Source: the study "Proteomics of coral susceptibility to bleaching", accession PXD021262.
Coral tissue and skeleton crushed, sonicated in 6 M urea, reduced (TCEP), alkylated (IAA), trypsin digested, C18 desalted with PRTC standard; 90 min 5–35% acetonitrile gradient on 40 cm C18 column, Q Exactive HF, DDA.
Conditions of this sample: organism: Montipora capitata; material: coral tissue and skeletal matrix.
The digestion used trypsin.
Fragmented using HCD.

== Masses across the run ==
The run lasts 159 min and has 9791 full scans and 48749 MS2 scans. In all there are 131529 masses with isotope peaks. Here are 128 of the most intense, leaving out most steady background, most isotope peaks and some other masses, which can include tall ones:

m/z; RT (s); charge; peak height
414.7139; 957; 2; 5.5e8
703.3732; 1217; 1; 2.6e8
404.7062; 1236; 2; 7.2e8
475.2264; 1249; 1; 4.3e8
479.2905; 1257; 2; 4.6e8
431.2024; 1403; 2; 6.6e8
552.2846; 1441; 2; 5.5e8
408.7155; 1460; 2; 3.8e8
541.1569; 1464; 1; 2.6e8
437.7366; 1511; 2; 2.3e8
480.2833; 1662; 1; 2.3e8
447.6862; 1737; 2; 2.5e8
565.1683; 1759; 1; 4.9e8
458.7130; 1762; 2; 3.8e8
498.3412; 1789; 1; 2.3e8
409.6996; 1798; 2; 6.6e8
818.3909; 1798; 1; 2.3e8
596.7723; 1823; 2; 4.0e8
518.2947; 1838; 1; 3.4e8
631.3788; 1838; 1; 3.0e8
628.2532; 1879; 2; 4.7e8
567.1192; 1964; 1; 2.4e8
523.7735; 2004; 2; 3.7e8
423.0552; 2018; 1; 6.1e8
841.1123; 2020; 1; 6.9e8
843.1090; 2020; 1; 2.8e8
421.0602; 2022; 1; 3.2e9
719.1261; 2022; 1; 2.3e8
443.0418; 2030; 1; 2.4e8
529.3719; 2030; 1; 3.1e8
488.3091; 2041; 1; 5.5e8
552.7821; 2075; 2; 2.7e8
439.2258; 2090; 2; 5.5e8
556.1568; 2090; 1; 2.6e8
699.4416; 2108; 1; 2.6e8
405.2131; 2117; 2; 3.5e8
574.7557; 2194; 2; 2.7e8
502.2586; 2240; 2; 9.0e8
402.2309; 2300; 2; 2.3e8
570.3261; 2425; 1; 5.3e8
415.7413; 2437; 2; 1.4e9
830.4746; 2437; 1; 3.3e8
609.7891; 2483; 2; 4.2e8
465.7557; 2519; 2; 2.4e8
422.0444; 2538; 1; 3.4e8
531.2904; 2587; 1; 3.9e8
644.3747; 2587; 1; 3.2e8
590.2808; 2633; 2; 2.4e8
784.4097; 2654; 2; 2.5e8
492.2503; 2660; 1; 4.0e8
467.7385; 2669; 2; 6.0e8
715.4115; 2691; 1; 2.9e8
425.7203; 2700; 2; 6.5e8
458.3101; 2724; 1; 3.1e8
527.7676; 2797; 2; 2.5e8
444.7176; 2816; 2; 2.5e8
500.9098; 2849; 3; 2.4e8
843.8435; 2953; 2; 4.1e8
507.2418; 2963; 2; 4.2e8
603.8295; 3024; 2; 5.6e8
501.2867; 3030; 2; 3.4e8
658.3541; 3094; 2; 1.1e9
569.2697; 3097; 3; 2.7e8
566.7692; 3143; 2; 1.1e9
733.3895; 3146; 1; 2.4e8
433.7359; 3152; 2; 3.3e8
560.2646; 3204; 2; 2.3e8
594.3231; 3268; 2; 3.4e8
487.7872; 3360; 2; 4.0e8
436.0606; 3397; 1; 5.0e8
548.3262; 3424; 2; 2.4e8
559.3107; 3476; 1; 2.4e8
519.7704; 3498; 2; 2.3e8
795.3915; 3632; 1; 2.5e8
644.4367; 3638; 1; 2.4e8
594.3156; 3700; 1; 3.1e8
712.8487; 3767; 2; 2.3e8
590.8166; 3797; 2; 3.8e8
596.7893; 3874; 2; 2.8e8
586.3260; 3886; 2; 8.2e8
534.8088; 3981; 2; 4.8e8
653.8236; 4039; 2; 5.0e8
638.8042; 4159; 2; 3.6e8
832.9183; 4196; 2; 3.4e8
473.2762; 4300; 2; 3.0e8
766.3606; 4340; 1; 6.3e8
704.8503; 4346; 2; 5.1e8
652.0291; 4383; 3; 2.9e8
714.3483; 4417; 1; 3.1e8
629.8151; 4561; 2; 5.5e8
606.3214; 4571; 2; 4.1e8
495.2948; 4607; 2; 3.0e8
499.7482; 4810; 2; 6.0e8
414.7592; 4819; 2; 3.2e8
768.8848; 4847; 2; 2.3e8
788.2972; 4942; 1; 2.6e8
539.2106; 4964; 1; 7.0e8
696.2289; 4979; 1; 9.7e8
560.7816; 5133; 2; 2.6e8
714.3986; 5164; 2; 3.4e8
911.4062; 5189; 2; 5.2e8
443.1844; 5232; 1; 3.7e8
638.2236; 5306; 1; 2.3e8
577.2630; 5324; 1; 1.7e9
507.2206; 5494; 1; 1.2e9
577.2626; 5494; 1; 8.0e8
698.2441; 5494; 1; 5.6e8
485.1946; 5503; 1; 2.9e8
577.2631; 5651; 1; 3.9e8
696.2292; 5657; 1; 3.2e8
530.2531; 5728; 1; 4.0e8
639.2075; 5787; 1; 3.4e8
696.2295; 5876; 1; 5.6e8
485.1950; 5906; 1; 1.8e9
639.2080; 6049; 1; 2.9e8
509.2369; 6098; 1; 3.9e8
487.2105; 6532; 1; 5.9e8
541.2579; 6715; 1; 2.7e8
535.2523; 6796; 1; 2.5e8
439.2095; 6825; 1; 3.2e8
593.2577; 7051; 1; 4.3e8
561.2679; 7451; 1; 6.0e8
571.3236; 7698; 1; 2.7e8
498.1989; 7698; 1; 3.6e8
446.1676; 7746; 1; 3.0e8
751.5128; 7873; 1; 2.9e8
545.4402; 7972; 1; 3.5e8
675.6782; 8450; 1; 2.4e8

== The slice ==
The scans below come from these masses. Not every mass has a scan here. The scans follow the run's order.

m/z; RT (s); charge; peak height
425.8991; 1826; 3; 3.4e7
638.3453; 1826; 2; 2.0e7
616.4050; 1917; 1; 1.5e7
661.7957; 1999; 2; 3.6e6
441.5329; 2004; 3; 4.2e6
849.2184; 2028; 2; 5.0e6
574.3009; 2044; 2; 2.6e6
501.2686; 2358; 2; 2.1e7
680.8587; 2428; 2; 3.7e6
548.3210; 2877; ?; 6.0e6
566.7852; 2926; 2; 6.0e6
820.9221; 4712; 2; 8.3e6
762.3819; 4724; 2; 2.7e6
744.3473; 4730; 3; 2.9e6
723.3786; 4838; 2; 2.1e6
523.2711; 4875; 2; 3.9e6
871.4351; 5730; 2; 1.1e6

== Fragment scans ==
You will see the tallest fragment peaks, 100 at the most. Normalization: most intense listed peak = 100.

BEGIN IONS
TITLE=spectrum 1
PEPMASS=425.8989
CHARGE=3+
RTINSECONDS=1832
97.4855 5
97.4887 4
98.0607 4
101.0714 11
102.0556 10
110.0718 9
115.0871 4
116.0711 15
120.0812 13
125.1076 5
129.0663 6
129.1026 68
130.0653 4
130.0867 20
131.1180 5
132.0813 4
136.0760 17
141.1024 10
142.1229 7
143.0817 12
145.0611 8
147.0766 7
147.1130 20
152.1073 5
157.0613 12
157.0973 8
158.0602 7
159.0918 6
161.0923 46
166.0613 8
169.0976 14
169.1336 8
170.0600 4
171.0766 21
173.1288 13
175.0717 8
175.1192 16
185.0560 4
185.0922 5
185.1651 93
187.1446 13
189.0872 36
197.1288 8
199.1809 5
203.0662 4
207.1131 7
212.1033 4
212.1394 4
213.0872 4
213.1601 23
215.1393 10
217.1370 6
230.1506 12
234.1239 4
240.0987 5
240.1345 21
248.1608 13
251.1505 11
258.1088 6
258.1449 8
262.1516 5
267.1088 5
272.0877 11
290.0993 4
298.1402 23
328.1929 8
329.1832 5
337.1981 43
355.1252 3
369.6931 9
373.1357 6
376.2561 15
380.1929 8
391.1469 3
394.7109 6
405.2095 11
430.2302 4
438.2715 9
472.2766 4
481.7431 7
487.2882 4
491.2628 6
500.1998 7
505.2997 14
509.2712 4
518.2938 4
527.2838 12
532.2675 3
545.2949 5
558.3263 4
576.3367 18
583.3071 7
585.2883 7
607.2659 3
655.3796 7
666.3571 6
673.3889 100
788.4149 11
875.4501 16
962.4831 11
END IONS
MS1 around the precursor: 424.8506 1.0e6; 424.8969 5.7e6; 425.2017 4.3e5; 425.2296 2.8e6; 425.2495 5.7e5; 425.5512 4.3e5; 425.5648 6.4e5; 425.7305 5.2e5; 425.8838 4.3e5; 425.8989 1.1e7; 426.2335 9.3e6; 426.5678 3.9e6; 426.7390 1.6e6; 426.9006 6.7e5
Fragment matches:
- 102.0556: immonium E
- 116.0711: y2-NH3 2+
- 129.1026: y1-H2O
- 130.0867: y1-NH3
- 147.1130: y1
- 185.1651: a2
- 213.1601: b2
- 230.1506: y2-H2O
- 248.1608: y2
- 272.0877: int(SSD-H2O)
- 290.0993: int(SSD)
- 298.1402: int(PAE)
- 328.1929: y6-H2O 2+
- 329.1832: int(AEK)
- 337.1981: y6 2+
- 376.2561: y3
- 391.1469: int(TSSD)
- 394.7109: y7 2+
- 430.2302: int(AEKT)
- 481.7431: y9 2+
- 487.2882: y4-H2O
- 505.2997: y4
- 527.2838: int(PAEKT)
- 532.2675: y10 2+
- 558.3263: y5-H2O
- 576.3367: y5
- 585.2883: b6-H2O
- 655.3796: y6-H2O
- 673.3889: y6
- 788.4149: y7
- 875.4501: y8
- 962.4831: y9
Best candidate: VLTSSDPAEKTK (0.99)

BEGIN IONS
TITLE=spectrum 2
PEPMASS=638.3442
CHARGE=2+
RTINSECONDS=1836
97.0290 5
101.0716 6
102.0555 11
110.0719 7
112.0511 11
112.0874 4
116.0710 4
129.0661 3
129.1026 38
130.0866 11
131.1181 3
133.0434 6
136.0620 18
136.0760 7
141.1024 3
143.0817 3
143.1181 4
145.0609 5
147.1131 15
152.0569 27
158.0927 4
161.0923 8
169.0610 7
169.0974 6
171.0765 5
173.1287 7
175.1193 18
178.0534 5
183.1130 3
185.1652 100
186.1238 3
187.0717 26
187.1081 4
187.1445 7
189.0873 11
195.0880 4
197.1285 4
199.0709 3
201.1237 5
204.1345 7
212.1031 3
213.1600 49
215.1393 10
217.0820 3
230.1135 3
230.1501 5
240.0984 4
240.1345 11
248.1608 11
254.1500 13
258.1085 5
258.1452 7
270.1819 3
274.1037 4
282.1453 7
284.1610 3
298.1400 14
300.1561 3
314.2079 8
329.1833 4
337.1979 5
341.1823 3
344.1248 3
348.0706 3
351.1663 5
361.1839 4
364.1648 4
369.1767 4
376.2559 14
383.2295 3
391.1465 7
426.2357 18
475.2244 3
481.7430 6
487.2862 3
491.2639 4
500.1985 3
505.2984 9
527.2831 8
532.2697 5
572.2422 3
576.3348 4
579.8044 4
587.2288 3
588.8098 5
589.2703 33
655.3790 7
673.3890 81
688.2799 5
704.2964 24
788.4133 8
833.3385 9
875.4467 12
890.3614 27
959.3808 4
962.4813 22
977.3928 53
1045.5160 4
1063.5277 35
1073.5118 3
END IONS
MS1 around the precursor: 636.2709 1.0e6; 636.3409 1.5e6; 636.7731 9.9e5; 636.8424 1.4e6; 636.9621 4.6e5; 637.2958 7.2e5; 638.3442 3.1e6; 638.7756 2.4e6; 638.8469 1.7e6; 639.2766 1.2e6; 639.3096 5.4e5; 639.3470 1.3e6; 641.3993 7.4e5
Same neutral mass as scan 1, in a different charge state and at about the same time. Shared peaks include that scan's y5, y6, y6 2+, y7, y8, y9, y9 2+ and y10 2+.
Fragment matches:
- 102.0555: immonium E
- 129.1026: y1-H2O
- 130.0866: y1-NH3
- 141.1024: int(PA-CO)
- 147.1131: y1
- 161.0923: int(TS-CO)
- 169.0974: int(PA)
- 171.0765: int(TS-H2O)
- 185.1652: a2
- 187.1445: int(LT-CO)
- 189.0873: int(TS)
- 197.1285: int(LT-H2O)
- 213.1600: b2
- 215.1393: int(LT)
- 230.1501: y2-H2O
- 240.1345: int(EK-H2O)
- 248.1608: y2
- 258.1452: int(EK)
- 298.1400: int(PAE)
- 314.2079: b3
- 329.1833: int(AEK)
- 337.1979: y6 2+
- 376.2559: y3
- 383.2295: b4-H2O
- 391.1465: int(TSSD)
- 426.2357: int(PAEK)
- 481.7430: y9 2+
- 487.2862: y4-H2O
- 505.2984: y4
- 527.2831: int(PAEKT)
- 532.2697: y10 2+
- 576.3348: y5
- 579.8044: y11-H2O 2+
- 588.8098: y11 2+
- 655.3790: y6-H2O
- 673.3890: y6
- 788.4133: y7
- 875.4467: y8
- 962.4813: y9
- 1045.5160: y10-H2O
- 1063.5277: y10
Best candidate: VLTSSDPAEKTK (0.99)

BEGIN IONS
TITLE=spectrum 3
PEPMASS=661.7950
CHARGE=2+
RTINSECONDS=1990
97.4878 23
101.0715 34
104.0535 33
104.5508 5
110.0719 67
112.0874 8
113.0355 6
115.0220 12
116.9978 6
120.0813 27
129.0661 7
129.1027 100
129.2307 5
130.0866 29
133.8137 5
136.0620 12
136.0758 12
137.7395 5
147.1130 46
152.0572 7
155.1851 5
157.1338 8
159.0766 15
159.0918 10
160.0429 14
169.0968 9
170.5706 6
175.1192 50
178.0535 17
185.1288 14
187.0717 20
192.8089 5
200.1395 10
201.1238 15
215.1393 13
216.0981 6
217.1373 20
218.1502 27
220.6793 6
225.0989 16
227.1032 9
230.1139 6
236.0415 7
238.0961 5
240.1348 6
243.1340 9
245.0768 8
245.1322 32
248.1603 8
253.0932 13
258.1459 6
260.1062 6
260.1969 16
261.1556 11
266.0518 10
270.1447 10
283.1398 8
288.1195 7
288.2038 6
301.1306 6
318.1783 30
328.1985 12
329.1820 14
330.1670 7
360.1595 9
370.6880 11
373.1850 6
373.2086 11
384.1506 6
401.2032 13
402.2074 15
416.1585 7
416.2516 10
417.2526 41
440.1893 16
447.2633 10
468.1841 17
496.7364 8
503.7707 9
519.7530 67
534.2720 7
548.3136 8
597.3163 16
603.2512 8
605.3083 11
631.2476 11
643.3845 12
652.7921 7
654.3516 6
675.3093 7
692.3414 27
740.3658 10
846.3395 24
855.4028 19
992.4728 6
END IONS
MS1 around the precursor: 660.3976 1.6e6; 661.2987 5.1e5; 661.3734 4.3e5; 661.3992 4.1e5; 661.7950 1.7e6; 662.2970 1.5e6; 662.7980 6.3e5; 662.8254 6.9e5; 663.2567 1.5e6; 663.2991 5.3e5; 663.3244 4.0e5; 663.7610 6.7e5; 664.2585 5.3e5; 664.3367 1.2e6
Fragment matches:
- 101.0715: immonium Q
- 104.0535: immonium M
- 110.0719: immonium H
- 129.1027: y1-H2O
- 130.0866: y1-NH3
- 136.0758: immonium Y
- 147.1130: y1
- 200.1395: y2-H2O
- 201.1238: y2-NH3
- 216.0981: b2
- 218.1502: y2
- 260.1062: int(AGM)
- 328.1985: y3-H2O
- 329.1820: y3-NH3
- 416.1585: int(DHY)
- 440.1893: a4
- 468.1841: b4
- 496.7364: y9 2+
- 534.2720: y5
- 603.2512: a5
- 605.3083: y6
- 631.2476: b5
- 652.7921: prec-H2O 2+
- 675.3093: y7-NH3
- 692.3414: y7
- 846.3395: b8
- 855.4028: y8
Best candidate: TNDHYSAGMQAK (0.99)

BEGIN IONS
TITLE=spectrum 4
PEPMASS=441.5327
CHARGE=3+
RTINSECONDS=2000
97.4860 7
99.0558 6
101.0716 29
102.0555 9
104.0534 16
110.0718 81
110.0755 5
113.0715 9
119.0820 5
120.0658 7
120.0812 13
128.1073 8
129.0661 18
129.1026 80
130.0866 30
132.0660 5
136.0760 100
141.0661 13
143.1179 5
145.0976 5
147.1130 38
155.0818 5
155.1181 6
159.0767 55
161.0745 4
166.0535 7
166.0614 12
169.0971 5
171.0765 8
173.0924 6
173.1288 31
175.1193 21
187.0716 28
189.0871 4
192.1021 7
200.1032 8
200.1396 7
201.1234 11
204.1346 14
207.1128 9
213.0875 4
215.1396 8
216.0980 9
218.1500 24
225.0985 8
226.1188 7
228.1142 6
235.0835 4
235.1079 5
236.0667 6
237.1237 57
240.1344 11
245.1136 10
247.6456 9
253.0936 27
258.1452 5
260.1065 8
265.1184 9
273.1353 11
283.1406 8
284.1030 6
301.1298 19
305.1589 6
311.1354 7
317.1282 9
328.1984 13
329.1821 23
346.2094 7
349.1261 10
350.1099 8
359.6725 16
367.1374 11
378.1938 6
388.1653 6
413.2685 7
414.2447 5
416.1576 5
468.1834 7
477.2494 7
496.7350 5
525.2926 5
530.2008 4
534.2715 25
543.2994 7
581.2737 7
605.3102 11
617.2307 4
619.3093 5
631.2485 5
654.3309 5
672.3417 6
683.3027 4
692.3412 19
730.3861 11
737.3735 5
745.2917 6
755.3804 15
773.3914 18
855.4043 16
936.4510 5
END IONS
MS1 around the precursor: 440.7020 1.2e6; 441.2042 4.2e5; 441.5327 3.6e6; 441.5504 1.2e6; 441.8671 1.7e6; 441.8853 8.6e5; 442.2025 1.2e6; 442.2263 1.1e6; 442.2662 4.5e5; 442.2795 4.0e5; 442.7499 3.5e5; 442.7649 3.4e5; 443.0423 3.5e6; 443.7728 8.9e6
The same neutral mass as scan 3, in a different charge state and at about the same time. Shared peaks include that scan's b5, y1, y2, y5, y6, y7, y8 and y9 2+.
Fragment matches:
- 101.0716: immonium Q
- 104.0534: immonium M
- 110.0718: immonium H
- 129.1026: y1-H2O
- 130.0866: y1-NH3
- 136.0760: immonium Y
- 147.1130: y1
- 200.1396: y2-H2O
- 201.1234: y2-NH3
- 216.0980: b2
- 218.1500: y2
- 260.1065: int(AGM)
- 317.1282: int(GMQ)
- 328.1984: y3-H2O
- 329.1821: y3-NH3
- 346.2094: y3
- 367.1374: int(NDH)
- 388.1653: int(HYS)
- 416.1576: int(DHY)
- 468.1834: b4
- 477.2494: y4
- 496.7350: y9 2+
- 530.2008: int(NDHY)
- 534.2715: y5
- 605.3102: y6
- 631.2485: b5
- 692.3412: y7
- 855.4043: y8
Best candidate: TNDHYSAGMQAK (0.99)

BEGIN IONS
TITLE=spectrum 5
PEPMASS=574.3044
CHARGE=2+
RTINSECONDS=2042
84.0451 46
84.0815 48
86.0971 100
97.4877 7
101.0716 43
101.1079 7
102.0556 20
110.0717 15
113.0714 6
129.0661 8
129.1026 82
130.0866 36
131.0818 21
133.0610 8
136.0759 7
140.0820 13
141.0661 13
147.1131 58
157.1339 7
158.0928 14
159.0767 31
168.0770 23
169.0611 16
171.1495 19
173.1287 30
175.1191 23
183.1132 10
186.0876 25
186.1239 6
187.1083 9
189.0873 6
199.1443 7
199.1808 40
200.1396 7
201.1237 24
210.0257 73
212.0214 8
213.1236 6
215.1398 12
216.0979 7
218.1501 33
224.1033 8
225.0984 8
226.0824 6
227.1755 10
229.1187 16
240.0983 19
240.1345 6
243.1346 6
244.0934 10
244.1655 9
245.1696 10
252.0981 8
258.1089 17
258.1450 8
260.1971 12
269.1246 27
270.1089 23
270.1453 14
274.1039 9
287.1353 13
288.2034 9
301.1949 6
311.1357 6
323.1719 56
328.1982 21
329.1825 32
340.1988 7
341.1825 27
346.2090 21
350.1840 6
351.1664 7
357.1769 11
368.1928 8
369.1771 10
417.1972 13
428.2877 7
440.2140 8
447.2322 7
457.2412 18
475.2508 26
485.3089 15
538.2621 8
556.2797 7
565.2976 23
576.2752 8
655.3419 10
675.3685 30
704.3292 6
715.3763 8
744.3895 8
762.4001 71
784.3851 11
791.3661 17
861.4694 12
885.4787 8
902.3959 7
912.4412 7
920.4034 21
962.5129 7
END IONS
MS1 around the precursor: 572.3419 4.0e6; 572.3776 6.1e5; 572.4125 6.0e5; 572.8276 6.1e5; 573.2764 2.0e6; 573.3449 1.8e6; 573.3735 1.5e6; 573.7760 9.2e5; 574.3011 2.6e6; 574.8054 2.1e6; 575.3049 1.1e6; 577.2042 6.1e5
Fragment matches:
- 84.0451: immonium E-H2O
- 84.0815: immonium K-NH3
- 101.0716: a1
- 101.1079: immonium K
- 102.0556: immonium E
- 129.1026: y1-H2O
- 130.0866: y1-NH3
- 147.1131: y1
- 158.0928: a2
- 168.0770: b2-H2O
- 169.0611: b2-NH3
- 186.0876: b2
- 200.1396: y2-H2O
- 201.1237: y2-NH3
- 218.1501: y2
- 240.1345: int(GTV-H2O)
- 258.1450: int(GTV)
- 269.1246: b3-H2O
- 270.1089: b3-NH3
- 287.1353: b3
- 328.1982: y3-H2O
- 329.1825: y3-NH3
- 346.2090: y3
- 357.1769: int(VEQ)
- 368.1928: b4-H2O
- 369.1771: b4-NH3
- 417.1972: int(STVE)
- 457.2412: y4-H2O
- 475.2508: y4
- 565.2976: prec-H2O 2+
- 655.3419: b7-H2O
- 675.3685: y6
- 744.3895: y7-H2O
- 762.4001: y7
- 784.3851: b8-H2O
- 861.4694: y8
- 912.4412: b9-H2O
- 962.5129: y9
Best candidate: QGTVSTVEQAK (0.99)

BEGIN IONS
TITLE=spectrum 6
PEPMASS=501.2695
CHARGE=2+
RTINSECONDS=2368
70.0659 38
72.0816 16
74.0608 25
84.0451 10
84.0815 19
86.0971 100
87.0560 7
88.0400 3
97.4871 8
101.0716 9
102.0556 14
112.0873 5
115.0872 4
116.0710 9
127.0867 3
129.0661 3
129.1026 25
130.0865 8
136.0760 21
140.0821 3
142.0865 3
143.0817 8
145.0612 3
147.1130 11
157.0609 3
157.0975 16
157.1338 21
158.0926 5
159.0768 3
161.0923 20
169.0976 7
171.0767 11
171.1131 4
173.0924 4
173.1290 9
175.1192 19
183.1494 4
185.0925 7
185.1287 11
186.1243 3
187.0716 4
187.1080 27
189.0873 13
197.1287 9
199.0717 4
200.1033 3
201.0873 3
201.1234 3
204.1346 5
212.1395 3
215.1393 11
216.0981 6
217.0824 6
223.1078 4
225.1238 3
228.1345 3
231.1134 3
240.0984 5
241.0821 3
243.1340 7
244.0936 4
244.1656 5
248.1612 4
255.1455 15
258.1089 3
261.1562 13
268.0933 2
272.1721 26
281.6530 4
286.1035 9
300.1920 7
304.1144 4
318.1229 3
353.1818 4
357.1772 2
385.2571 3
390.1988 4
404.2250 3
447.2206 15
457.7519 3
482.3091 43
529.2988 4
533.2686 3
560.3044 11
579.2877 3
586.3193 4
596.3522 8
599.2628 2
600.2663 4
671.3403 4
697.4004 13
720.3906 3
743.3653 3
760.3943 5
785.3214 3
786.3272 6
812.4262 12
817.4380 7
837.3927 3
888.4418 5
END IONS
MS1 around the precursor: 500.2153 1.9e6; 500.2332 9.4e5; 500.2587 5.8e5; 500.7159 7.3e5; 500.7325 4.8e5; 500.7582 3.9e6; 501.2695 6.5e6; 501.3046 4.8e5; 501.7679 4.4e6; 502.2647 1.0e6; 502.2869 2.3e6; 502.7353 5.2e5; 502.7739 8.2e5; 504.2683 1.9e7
Fragment matches: none
Best candidate: no confident match

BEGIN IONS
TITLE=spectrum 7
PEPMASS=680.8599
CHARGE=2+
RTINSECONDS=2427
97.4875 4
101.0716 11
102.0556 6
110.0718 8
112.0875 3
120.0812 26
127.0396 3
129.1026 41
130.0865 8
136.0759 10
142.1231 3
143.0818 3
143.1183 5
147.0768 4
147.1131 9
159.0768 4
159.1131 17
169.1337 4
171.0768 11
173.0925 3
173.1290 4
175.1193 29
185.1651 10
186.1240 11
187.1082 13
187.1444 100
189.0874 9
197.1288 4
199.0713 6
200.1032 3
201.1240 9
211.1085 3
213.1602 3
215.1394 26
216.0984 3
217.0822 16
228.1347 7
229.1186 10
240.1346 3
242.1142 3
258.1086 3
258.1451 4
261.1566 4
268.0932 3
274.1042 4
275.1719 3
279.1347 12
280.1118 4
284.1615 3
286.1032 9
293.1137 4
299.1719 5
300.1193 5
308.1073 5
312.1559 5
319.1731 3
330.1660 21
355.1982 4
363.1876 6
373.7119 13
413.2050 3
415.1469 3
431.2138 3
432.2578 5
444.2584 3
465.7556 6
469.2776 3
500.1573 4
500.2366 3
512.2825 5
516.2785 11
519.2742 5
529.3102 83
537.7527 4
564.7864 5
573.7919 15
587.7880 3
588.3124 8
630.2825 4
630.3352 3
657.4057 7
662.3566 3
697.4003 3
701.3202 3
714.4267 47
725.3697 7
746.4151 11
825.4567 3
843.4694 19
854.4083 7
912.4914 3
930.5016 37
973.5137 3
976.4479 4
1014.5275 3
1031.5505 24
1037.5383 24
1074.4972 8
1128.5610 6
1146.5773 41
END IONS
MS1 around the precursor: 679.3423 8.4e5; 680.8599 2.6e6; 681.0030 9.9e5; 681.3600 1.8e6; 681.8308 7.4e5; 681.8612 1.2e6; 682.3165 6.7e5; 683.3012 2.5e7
Fragment matches: none
Best candidate: unknown

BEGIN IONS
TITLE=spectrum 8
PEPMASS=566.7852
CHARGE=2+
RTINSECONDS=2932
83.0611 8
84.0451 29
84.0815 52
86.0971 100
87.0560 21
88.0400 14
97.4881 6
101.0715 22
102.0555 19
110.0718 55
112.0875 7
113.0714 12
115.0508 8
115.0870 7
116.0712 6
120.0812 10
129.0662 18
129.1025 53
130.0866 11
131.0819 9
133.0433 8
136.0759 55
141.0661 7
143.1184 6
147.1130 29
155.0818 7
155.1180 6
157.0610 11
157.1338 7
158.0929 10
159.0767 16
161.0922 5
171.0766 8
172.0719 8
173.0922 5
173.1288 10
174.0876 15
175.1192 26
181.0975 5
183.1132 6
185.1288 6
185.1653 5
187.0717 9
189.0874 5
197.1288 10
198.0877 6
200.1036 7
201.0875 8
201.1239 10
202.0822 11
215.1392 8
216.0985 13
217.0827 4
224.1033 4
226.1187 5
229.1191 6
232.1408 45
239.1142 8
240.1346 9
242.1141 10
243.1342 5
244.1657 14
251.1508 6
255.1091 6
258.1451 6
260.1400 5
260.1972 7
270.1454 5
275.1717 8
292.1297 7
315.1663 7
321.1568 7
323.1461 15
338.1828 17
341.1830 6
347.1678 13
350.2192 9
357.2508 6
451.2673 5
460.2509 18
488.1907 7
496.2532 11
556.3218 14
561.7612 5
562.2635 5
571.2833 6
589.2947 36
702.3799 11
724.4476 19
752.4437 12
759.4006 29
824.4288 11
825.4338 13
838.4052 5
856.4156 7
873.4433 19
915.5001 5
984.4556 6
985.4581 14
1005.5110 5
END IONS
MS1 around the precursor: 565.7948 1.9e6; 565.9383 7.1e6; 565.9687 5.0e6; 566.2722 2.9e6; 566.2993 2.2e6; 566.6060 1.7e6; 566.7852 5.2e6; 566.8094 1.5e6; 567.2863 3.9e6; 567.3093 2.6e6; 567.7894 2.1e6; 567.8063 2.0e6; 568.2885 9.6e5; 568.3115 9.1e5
Fragment matches:
- 84.0451: immonium E-H2O
- 86.0971: immonium L/I
- 87.0560: immonium N
- 88.0400: immonium D
- 102.0555: immonium E
- 112.0875: immonium R-NH3
- 131.0819: a2
- 141.0661: b2-H2O
- 158.0929: y1-NH3
- 159.0767: b2
- 175.1192: y1
- 232.1408: y2
- 242.1141: b3-H2O
- 347.1678: y3
- 460.2509: y4
- 571.2833: y5-H2O
- 589.2947: y5
- 702.3799: y6
- 759.4006: y7
- 856.4156: y8-NH3
- 873.4433: y8
Best candidate: ASTNGLEIDGR (0.99)

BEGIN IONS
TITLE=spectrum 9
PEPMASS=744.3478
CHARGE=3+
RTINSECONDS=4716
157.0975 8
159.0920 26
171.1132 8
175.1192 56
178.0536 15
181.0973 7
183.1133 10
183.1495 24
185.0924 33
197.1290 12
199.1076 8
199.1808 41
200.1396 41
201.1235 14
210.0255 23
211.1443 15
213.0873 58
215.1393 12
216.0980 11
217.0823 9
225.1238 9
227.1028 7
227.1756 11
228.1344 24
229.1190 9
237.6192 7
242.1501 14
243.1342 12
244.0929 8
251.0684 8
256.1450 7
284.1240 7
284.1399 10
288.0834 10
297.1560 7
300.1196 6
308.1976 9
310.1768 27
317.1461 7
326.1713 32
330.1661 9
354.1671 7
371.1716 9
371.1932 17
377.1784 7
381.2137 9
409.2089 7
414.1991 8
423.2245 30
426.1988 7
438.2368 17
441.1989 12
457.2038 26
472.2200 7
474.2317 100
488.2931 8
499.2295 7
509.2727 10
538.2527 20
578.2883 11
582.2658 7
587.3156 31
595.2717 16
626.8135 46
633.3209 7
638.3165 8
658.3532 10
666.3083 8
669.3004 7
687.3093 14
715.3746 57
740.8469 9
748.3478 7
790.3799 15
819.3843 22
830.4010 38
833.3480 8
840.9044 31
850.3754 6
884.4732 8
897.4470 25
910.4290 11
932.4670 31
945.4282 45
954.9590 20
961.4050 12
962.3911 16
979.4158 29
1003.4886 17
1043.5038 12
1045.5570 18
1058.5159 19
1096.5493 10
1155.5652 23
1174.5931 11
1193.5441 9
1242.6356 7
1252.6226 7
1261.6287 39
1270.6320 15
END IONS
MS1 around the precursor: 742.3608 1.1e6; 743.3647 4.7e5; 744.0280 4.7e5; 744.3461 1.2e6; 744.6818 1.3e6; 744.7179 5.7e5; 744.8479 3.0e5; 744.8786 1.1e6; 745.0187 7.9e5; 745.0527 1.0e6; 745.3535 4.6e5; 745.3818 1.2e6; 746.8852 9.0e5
Fragment matches: none
Best candidate: unknown

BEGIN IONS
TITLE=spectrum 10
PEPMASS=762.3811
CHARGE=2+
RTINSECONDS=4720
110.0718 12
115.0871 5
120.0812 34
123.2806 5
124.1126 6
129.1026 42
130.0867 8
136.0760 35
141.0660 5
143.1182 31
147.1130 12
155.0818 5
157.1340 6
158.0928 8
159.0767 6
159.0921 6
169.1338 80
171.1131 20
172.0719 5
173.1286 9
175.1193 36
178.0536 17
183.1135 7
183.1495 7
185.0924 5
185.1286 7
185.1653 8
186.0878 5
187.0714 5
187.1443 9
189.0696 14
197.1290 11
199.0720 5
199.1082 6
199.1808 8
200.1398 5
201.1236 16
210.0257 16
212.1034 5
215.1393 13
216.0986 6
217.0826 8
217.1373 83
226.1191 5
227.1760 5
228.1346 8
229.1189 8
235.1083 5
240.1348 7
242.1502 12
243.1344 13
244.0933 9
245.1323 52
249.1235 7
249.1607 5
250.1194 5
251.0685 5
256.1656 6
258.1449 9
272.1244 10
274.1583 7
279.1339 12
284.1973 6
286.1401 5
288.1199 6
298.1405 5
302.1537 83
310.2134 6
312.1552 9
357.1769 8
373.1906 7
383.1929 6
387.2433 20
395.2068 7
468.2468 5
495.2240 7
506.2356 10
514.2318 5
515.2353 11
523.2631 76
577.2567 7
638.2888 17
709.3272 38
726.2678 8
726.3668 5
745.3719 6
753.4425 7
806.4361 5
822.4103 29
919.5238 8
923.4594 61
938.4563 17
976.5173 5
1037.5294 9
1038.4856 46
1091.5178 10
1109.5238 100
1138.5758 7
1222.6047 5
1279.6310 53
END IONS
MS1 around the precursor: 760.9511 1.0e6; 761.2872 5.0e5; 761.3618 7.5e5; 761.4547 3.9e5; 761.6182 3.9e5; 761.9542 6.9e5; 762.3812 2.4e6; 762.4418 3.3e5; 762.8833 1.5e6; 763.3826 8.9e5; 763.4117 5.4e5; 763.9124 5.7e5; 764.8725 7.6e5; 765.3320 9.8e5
Fragment matches:
- 136.0760: immonium Y
- 143.1182: int(GI-CO)
- 157.1340: int(IA-CO)
- 158.0928: y1-NH3
- 159.0767: int(AD-CO)
- 171.1131: int(GI)
- 175.1193: y1
- 185.1286: int(IA)
- 186.0878: int(QG)
- 187.0714: int(AD)
- 187.1443: int(TL-CO)
- 189.0696: int(MG)
- 197.1290: int(TL-H2O)
- 199.0720: int(DT-H2O)
- 215.1393: int(TL)
- 216.0986: int(DQ-CO)
- 217.0826: int(DT)
- 217.1373: a2
- 242.1502: int(GIA)
- 244.0933: int(DQ)
- 245.1323: b2
- 274.1583: a3
- 288.1199: int(ADT)
- 302.1537: b3
- 357.1769: int(GIAD)
- 373.1906: int(MGIA)
- 395.2068: y3
- 506.2356: y4-NH3
- 523.2631: y4
- 638.2888: y5
- 709.3272: y6
- 822.4103: y7
- 923.4594: y8
- 1038.4856: y9
- 1091.5178: y10-H2O
- 1109.5238: y10
- 1222.6047: y11
- 1279.6310: y12
Best candidate: LMGIADTLADQGYR (0.99)

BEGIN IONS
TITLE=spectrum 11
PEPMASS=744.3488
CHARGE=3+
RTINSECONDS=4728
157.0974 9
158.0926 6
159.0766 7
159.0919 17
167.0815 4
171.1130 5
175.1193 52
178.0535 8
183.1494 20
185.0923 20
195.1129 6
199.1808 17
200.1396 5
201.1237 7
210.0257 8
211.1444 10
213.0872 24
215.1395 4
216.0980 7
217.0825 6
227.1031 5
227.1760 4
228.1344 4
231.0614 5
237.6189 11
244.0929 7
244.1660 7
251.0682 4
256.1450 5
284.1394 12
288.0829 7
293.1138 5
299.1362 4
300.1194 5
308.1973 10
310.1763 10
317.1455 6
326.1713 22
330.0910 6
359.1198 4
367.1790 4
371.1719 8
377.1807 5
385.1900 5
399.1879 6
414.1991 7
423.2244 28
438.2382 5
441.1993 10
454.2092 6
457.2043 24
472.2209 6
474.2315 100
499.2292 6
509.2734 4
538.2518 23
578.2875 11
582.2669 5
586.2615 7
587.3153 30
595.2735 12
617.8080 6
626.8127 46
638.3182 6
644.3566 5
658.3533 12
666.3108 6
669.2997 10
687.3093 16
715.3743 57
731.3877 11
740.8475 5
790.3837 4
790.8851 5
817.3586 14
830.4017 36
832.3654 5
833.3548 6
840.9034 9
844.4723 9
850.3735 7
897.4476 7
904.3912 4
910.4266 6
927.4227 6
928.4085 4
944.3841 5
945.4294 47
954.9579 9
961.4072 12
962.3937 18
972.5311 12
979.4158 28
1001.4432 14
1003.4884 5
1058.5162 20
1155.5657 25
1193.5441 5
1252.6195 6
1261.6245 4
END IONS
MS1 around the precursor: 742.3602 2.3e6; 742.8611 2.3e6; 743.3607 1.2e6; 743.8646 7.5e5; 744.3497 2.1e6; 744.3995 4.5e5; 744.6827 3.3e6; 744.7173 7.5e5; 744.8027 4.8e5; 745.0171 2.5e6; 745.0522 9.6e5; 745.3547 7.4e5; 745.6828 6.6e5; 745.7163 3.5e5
Fragment matches: none
Best candidate: not identified

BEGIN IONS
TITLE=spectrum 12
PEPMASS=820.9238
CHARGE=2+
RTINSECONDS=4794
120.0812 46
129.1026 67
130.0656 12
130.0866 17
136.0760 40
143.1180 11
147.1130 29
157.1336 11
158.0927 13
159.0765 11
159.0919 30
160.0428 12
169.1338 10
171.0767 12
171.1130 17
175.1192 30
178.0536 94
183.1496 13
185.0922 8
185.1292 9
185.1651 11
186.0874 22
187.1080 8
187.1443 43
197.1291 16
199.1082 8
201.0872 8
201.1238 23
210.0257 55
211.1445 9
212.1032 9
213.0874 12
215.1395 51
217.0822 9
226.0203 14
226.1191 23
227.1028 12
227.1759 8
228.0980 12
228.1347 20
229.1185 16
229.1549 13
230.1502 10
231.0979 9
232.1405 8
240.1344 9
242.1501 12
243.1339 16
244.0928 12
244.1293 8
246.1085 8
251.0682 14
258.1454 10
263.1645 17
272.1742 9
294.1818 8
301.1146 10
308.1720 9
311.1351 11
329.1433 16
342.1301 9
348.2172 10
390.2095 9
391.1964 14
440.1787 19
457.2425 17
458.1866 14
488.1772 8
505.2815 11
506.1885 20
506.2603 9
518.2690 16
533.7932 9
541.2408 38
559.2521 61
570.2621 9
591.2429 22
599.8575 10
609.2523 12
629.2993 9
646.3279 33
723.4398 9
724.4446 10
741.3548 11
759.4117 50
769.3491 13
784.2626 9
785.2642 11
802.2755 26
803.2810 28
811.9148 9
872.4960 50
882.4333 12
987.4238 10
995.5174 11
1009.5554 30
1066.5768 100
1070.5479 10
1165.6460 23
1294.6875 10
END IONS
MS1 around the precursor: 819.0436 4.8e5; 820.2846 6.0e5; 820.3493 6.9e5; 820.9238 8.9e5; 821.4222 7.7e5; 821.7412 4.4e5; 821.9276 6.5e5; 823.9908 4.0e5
Fragment matches:
- 158.0927: y1-NH3
- 159.0765: b2
- 175.1192: y1
- 228.0980: b3-H2O
- 232.1405: y2
- 246.1085: b3
- 308.1720: int(GHL)
- 329.1433: b4-H2O
- 390.2095: y4
- 458.1866: b5-H2O
- 505.2815: y9 2+
- 518.2690: y5
- 533.7932: y10 2+
- 629.2993: y6-NH3
- 646.3279: y6
- 741.3548: a8
- 759.4117: y7
- 769.3491: b8
- 811.9148: prec-H2O 2+
- 872.4960: y8
- 882.4333: b9
- 995.5174: b10
- 1009.5554: y9
- 1066.5768: y10
- 1165.6460: y11
- 1294.6875: y12
Best candidate: TGSTEVGHLIQQASGR (0.99)

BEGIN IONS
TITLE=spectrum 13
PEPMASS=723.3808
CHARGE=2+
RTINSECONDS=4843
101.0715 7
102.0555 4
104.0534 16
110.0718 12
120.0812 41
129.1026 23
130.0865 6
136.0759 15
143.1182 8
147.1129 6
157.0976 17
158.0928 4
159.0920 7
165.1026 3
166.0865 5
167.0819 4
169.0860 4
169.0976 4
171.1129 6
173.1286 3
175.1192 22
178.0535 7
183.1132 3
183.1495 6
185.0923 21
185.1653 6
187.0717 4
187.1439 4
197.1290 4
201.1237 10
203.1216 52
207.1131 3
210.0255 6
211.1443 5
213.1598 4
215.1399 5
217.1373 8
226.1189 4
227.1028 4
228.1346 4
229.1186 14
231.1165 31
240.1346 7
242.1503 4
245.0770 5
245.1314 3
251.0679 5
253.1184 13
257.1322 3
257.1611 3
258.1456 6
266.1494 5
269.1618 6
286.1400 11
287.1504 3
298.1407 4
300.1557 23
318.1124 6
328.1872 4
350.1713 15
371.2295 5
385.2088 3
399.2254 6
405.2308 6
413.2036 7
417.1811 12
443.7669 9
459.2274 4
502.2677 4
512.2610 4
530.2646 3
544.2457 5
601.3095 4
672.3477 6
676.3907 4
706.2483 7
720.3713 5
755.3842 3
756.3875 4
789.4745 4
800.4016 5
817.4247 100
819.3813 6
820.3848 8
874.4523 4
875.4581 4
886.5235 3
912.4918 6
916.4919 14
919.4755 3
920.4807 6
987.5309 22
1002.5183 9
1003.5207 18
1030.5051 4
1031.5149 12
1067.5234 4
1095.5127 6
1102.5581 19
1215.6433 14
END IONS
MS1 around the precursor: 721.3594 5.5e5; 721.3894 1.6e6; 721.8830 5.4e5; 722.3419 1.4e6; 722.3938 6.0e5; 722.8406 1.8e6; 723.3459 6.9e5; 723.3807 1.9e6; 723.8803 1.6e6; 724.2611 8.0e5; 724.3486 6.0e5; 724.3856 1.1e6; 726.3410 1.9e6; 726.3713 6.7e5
Fragment matches:
- 102.0555: immonium E
- 104.0534: immonium M
- 158.0928: y1-NH3
- 175.1192: y1
- 203.1216: a2
- 231.1165: b2
- 257.1611: y2-NH3
- 286.1400: int(DAV)
- 300.1557: int(IDA)
- 328.1872: int(VID)
- 399.2254: int(VIDA)
- 405.2308: y3
- 413.2036: int(PSVE)
- 459.2274: b4
- 502.2677: a5
- 530.2646: b5
- 544.2457: int(PSVEM)
- 720.3713: y6
- 800.4016: y7-NH3
- 817.4247: y7
- 912.4918: b9
- 916.4919: y8
- 987.5309: y9
- 1102.5581: y10
- 1215.6433: y11
Best candidate: MVIDAVPSVEMVR (0.99)

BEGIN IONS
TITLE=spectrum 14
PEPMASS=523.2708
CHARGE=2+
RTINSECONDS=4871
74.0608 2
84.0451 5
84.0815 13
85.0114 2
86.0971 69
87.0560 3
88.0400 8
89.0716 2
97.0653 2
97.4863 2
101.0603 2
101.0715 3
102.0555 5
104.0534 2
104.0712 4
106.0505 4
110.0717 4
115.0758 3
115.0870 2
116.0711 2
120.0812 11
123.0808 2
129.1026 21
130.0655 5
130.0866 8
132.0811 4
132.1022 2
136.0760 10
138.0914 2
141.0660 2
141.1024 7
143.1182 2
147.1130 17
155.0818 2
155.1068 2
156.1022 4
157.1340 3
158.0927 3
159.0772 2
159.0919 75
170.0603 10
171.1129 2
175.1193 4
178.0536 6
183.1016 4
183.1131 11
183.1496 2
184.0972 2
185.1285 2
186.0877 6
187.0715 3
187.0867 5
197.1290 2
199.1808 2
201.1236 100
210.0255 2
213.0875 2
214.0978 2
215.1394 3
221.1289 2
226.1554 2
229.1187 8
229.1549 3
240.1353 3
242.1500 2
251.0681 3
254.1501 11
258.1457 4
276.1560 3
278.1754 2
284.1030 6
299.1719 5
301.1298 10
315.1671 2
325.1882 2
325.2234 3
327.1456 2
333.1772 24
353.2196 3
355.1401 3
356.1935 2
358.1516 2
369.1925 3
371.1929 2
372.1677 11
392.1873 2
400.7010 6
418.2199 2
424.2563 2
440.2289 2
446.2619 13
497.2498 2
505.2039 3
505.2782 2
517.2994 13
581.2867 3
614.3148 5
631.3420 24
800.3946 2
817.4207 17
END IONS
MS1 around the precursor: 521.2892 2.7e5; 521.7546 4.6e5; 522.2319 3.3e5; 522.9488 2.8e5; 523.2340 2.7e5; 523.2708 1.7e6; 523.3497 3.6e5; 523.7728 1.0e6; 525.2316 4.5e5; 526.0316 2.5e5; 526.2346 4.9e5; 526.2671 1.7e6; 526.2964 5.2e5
Fragment matches:
- 84.0451: immonium E-H2O
- 84.0815: immonium K-NH3
- 86.0971: immonium L/I
- 87.0560: immonium N
- 88.0400: a1
- 102.0555: immonium E
- 129.1026: y1-H2O
- 130.0866: y1-NH3
- 143.1182: int(LG-CO)
- 147.1130: y1
- 157.1340: int(AL-CO)
- 158.0927: int(NA-CO)
- 159.0772: int(GE-CO)
- 159.0919: immonium W
- 171.1129: int(LG)
- 185.1285: int(AL)
- 186.0877: int(NA)
- 187.0715: int(GE)
- 201.1236: a2
- 229.1187: b2
- 242.1500: int(ALG)
- 258.1457: y2-H2O
- 276.1560: y2
- 299.1719: int(NAL)
- 301.1298: int(WN)
- 315.1671: y3-H2O
- 333.1772: y3
- 356.1935: int(NALG)
- 371.1929: int(ALGE)
- 372.1677: int(WNA)
- 400.7010: y7-NH3 2+
- 446.2619: y4
- 517.2994: y5
- 614.3148: y6-NH3
- 631.3420: y6
- 800.3946: y7-NH3
- 817.4207: y7
Best candidate: DLWNALGEK (0.99)

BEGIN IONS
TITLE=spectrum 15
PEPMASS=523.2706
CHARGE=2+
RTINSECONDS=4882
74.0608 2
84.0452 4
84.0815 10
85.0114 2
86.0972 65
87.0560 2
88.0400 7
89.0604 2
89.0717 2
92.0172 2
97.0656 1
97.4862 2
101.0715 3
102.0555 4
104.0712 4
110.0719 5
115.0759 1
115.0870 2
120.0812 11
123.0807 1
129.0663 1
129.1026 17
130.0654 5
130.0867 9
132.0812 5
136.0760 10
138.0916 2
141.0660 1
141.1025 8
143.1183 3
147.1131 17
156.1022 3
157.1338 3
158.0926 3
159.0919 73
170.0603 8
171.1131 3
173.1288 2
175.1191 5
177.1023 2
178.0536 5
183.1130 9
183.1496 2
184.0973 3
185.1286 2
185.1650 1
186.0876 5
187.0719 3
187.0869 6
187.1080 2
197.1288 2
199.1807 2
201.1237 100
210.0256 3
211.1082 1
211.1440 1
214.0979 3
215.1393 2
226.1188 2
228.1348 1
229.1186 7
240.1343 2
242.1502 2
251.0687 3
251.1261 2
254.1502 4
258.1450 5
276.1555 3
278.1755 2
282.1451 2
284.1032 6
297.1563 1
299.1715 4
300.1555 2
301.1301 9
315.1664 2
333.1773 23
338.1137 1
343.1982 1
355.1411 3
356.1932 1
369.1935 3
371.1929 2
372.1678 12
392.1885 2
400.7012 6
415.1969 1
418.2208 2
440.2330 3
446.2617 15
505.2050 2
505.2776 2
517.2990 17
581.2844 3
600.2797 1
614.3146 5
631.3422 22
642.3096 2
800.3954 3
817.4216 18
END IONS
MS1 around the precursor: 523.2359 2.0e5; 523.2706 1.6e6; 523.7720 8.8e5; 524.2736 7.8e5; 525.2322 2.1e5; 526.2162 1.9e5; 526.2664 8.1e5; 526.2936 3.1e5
The same precursor as scan 14 and at about the same time. Shared peaks include that scan's b2, y1, y2, y3, y4, y5, y6 and y7.
Fragment matches:
- 84.0452: immonium E-H2O
- 84.0815: immonium K-NH3
- 86.0972: immonium L/I
- 87.0560: immonium N
- 88.0400: a1
- 102.0555: immonium E
- 129.1026: y1-H2O
- 130.0867: y1-NH3
- 143.1183: int(LG-CO)
- 147.1131: y1
- 157.1338: int(AL-CO)
- 158.0926: int(NA-CO)
- 159.0919: immonium W
- 171.1131: int(LG)
- 185.1286: int(AL)
- 186.0876: int(NA)
- 187.0719: int(GE)
- 201.1237: a2
- 211.1082: b2-H2O
- 229.1186: b2
- 242.1502: int(ALG)
- 258.1450: y2-H2O
- 276.1555: y2
- 282.1451: int(LGE-H2O)
- 299.1715: int(NAL)
- 300.1555: int(LGE)
- 301.1301: int(WN)
- 315.1664: y3-H2O
- 333.1773: y3
- 356.1932: int(NALG)
- 371.1929: int(ALGE)
- 372.1678: int(WNA)
- 400.7012: y7-NH3 2+
- 415.1969: b3
- 446.2617: y4
- 517.2990: y5
- 600.2797: b5
- 614.3146: y6-NH3
- 631.3422: y6
- 800.3954: y7-NH3
- 817.4216: y7
Best candidate: DLWNALGEK (0.99)

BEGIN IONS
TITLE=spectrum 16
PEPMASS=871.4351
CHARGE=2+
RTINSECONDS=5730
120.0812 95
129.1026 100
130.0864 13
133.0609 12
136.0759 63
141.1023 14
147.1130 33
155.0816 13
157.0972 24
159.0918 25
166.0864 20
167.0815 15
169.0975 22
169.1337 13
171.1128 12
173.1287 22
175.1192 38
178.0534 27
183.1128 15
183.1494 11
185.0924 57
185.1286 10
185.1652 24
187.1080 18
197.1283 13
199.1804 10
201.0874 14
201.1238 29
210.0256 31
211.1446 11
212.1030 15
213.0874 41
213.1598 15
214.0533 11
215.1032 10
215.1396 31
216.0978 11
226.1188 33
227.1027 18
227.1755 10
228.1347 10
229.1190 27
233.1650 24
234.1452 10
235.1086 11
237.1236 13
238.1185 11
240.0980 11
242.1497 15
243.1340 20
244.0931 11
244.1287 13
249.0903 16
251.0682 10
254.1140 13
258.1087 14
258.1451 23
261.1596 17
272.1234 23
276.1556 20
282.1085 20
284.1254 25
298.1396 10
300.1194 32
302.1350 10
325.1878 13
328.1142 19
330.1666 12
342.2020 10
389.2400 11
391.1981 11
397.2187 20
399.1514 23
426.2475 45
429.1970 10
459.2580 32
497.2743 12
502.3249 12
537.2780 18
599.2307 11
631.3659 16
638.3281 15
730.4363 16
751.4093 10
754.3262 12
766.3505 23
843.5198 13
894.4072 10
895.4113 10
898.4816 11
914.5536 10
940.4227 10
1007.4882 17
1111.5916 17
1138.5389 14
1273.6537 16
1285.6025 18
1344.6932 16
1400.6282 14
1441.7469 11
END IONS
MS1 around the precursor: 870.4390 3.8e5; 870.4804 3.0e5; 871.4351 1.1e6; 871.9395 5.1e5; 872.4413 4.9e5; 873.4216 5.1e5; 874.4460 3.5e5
Fragment matches:
- 120.0812: immonium F
- 175.1192: y1
- 185.1652: a2
- 213.1598: b2
- 537.2780: y4
- 766.3505: y7
- 894.4072: y8
- 895.4113: y8 13C
- 1007.4882: y9
- 1138.5389: y10
- 1285.6025: y11
- 1400.6282: y12
Best candidate: VIKDFMIQGGDFTNR selected as M+1 (0.90)

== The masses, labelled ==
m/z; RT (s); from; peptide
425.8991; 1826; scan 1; VLTSSDPAEKTK
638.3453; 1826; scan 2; VLTSSDPAEKTK
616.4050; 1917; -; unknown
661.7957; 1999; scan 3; TNDHYSAGMQAK
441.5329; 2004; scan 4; TNDHYSAGMQAK
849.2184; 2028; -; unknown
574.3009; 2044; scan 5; QGTVSTVEQAK
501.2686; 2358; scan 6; unknown
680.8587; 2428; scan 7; unknown
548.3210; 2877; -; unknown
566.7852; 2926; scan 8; ASTNGLEIDGR
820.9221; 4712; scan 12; TGSTEVGHLIQQASGR
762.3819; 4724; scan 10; LMGIADTLADQGYR
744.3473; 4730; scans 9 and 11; unknown
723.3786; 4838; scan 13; MVIDAVPSVEMVR
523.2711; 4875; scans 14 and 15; DLWNALGEK
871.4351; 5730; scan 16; VIKDFMIQGGDFTNR selected as M+1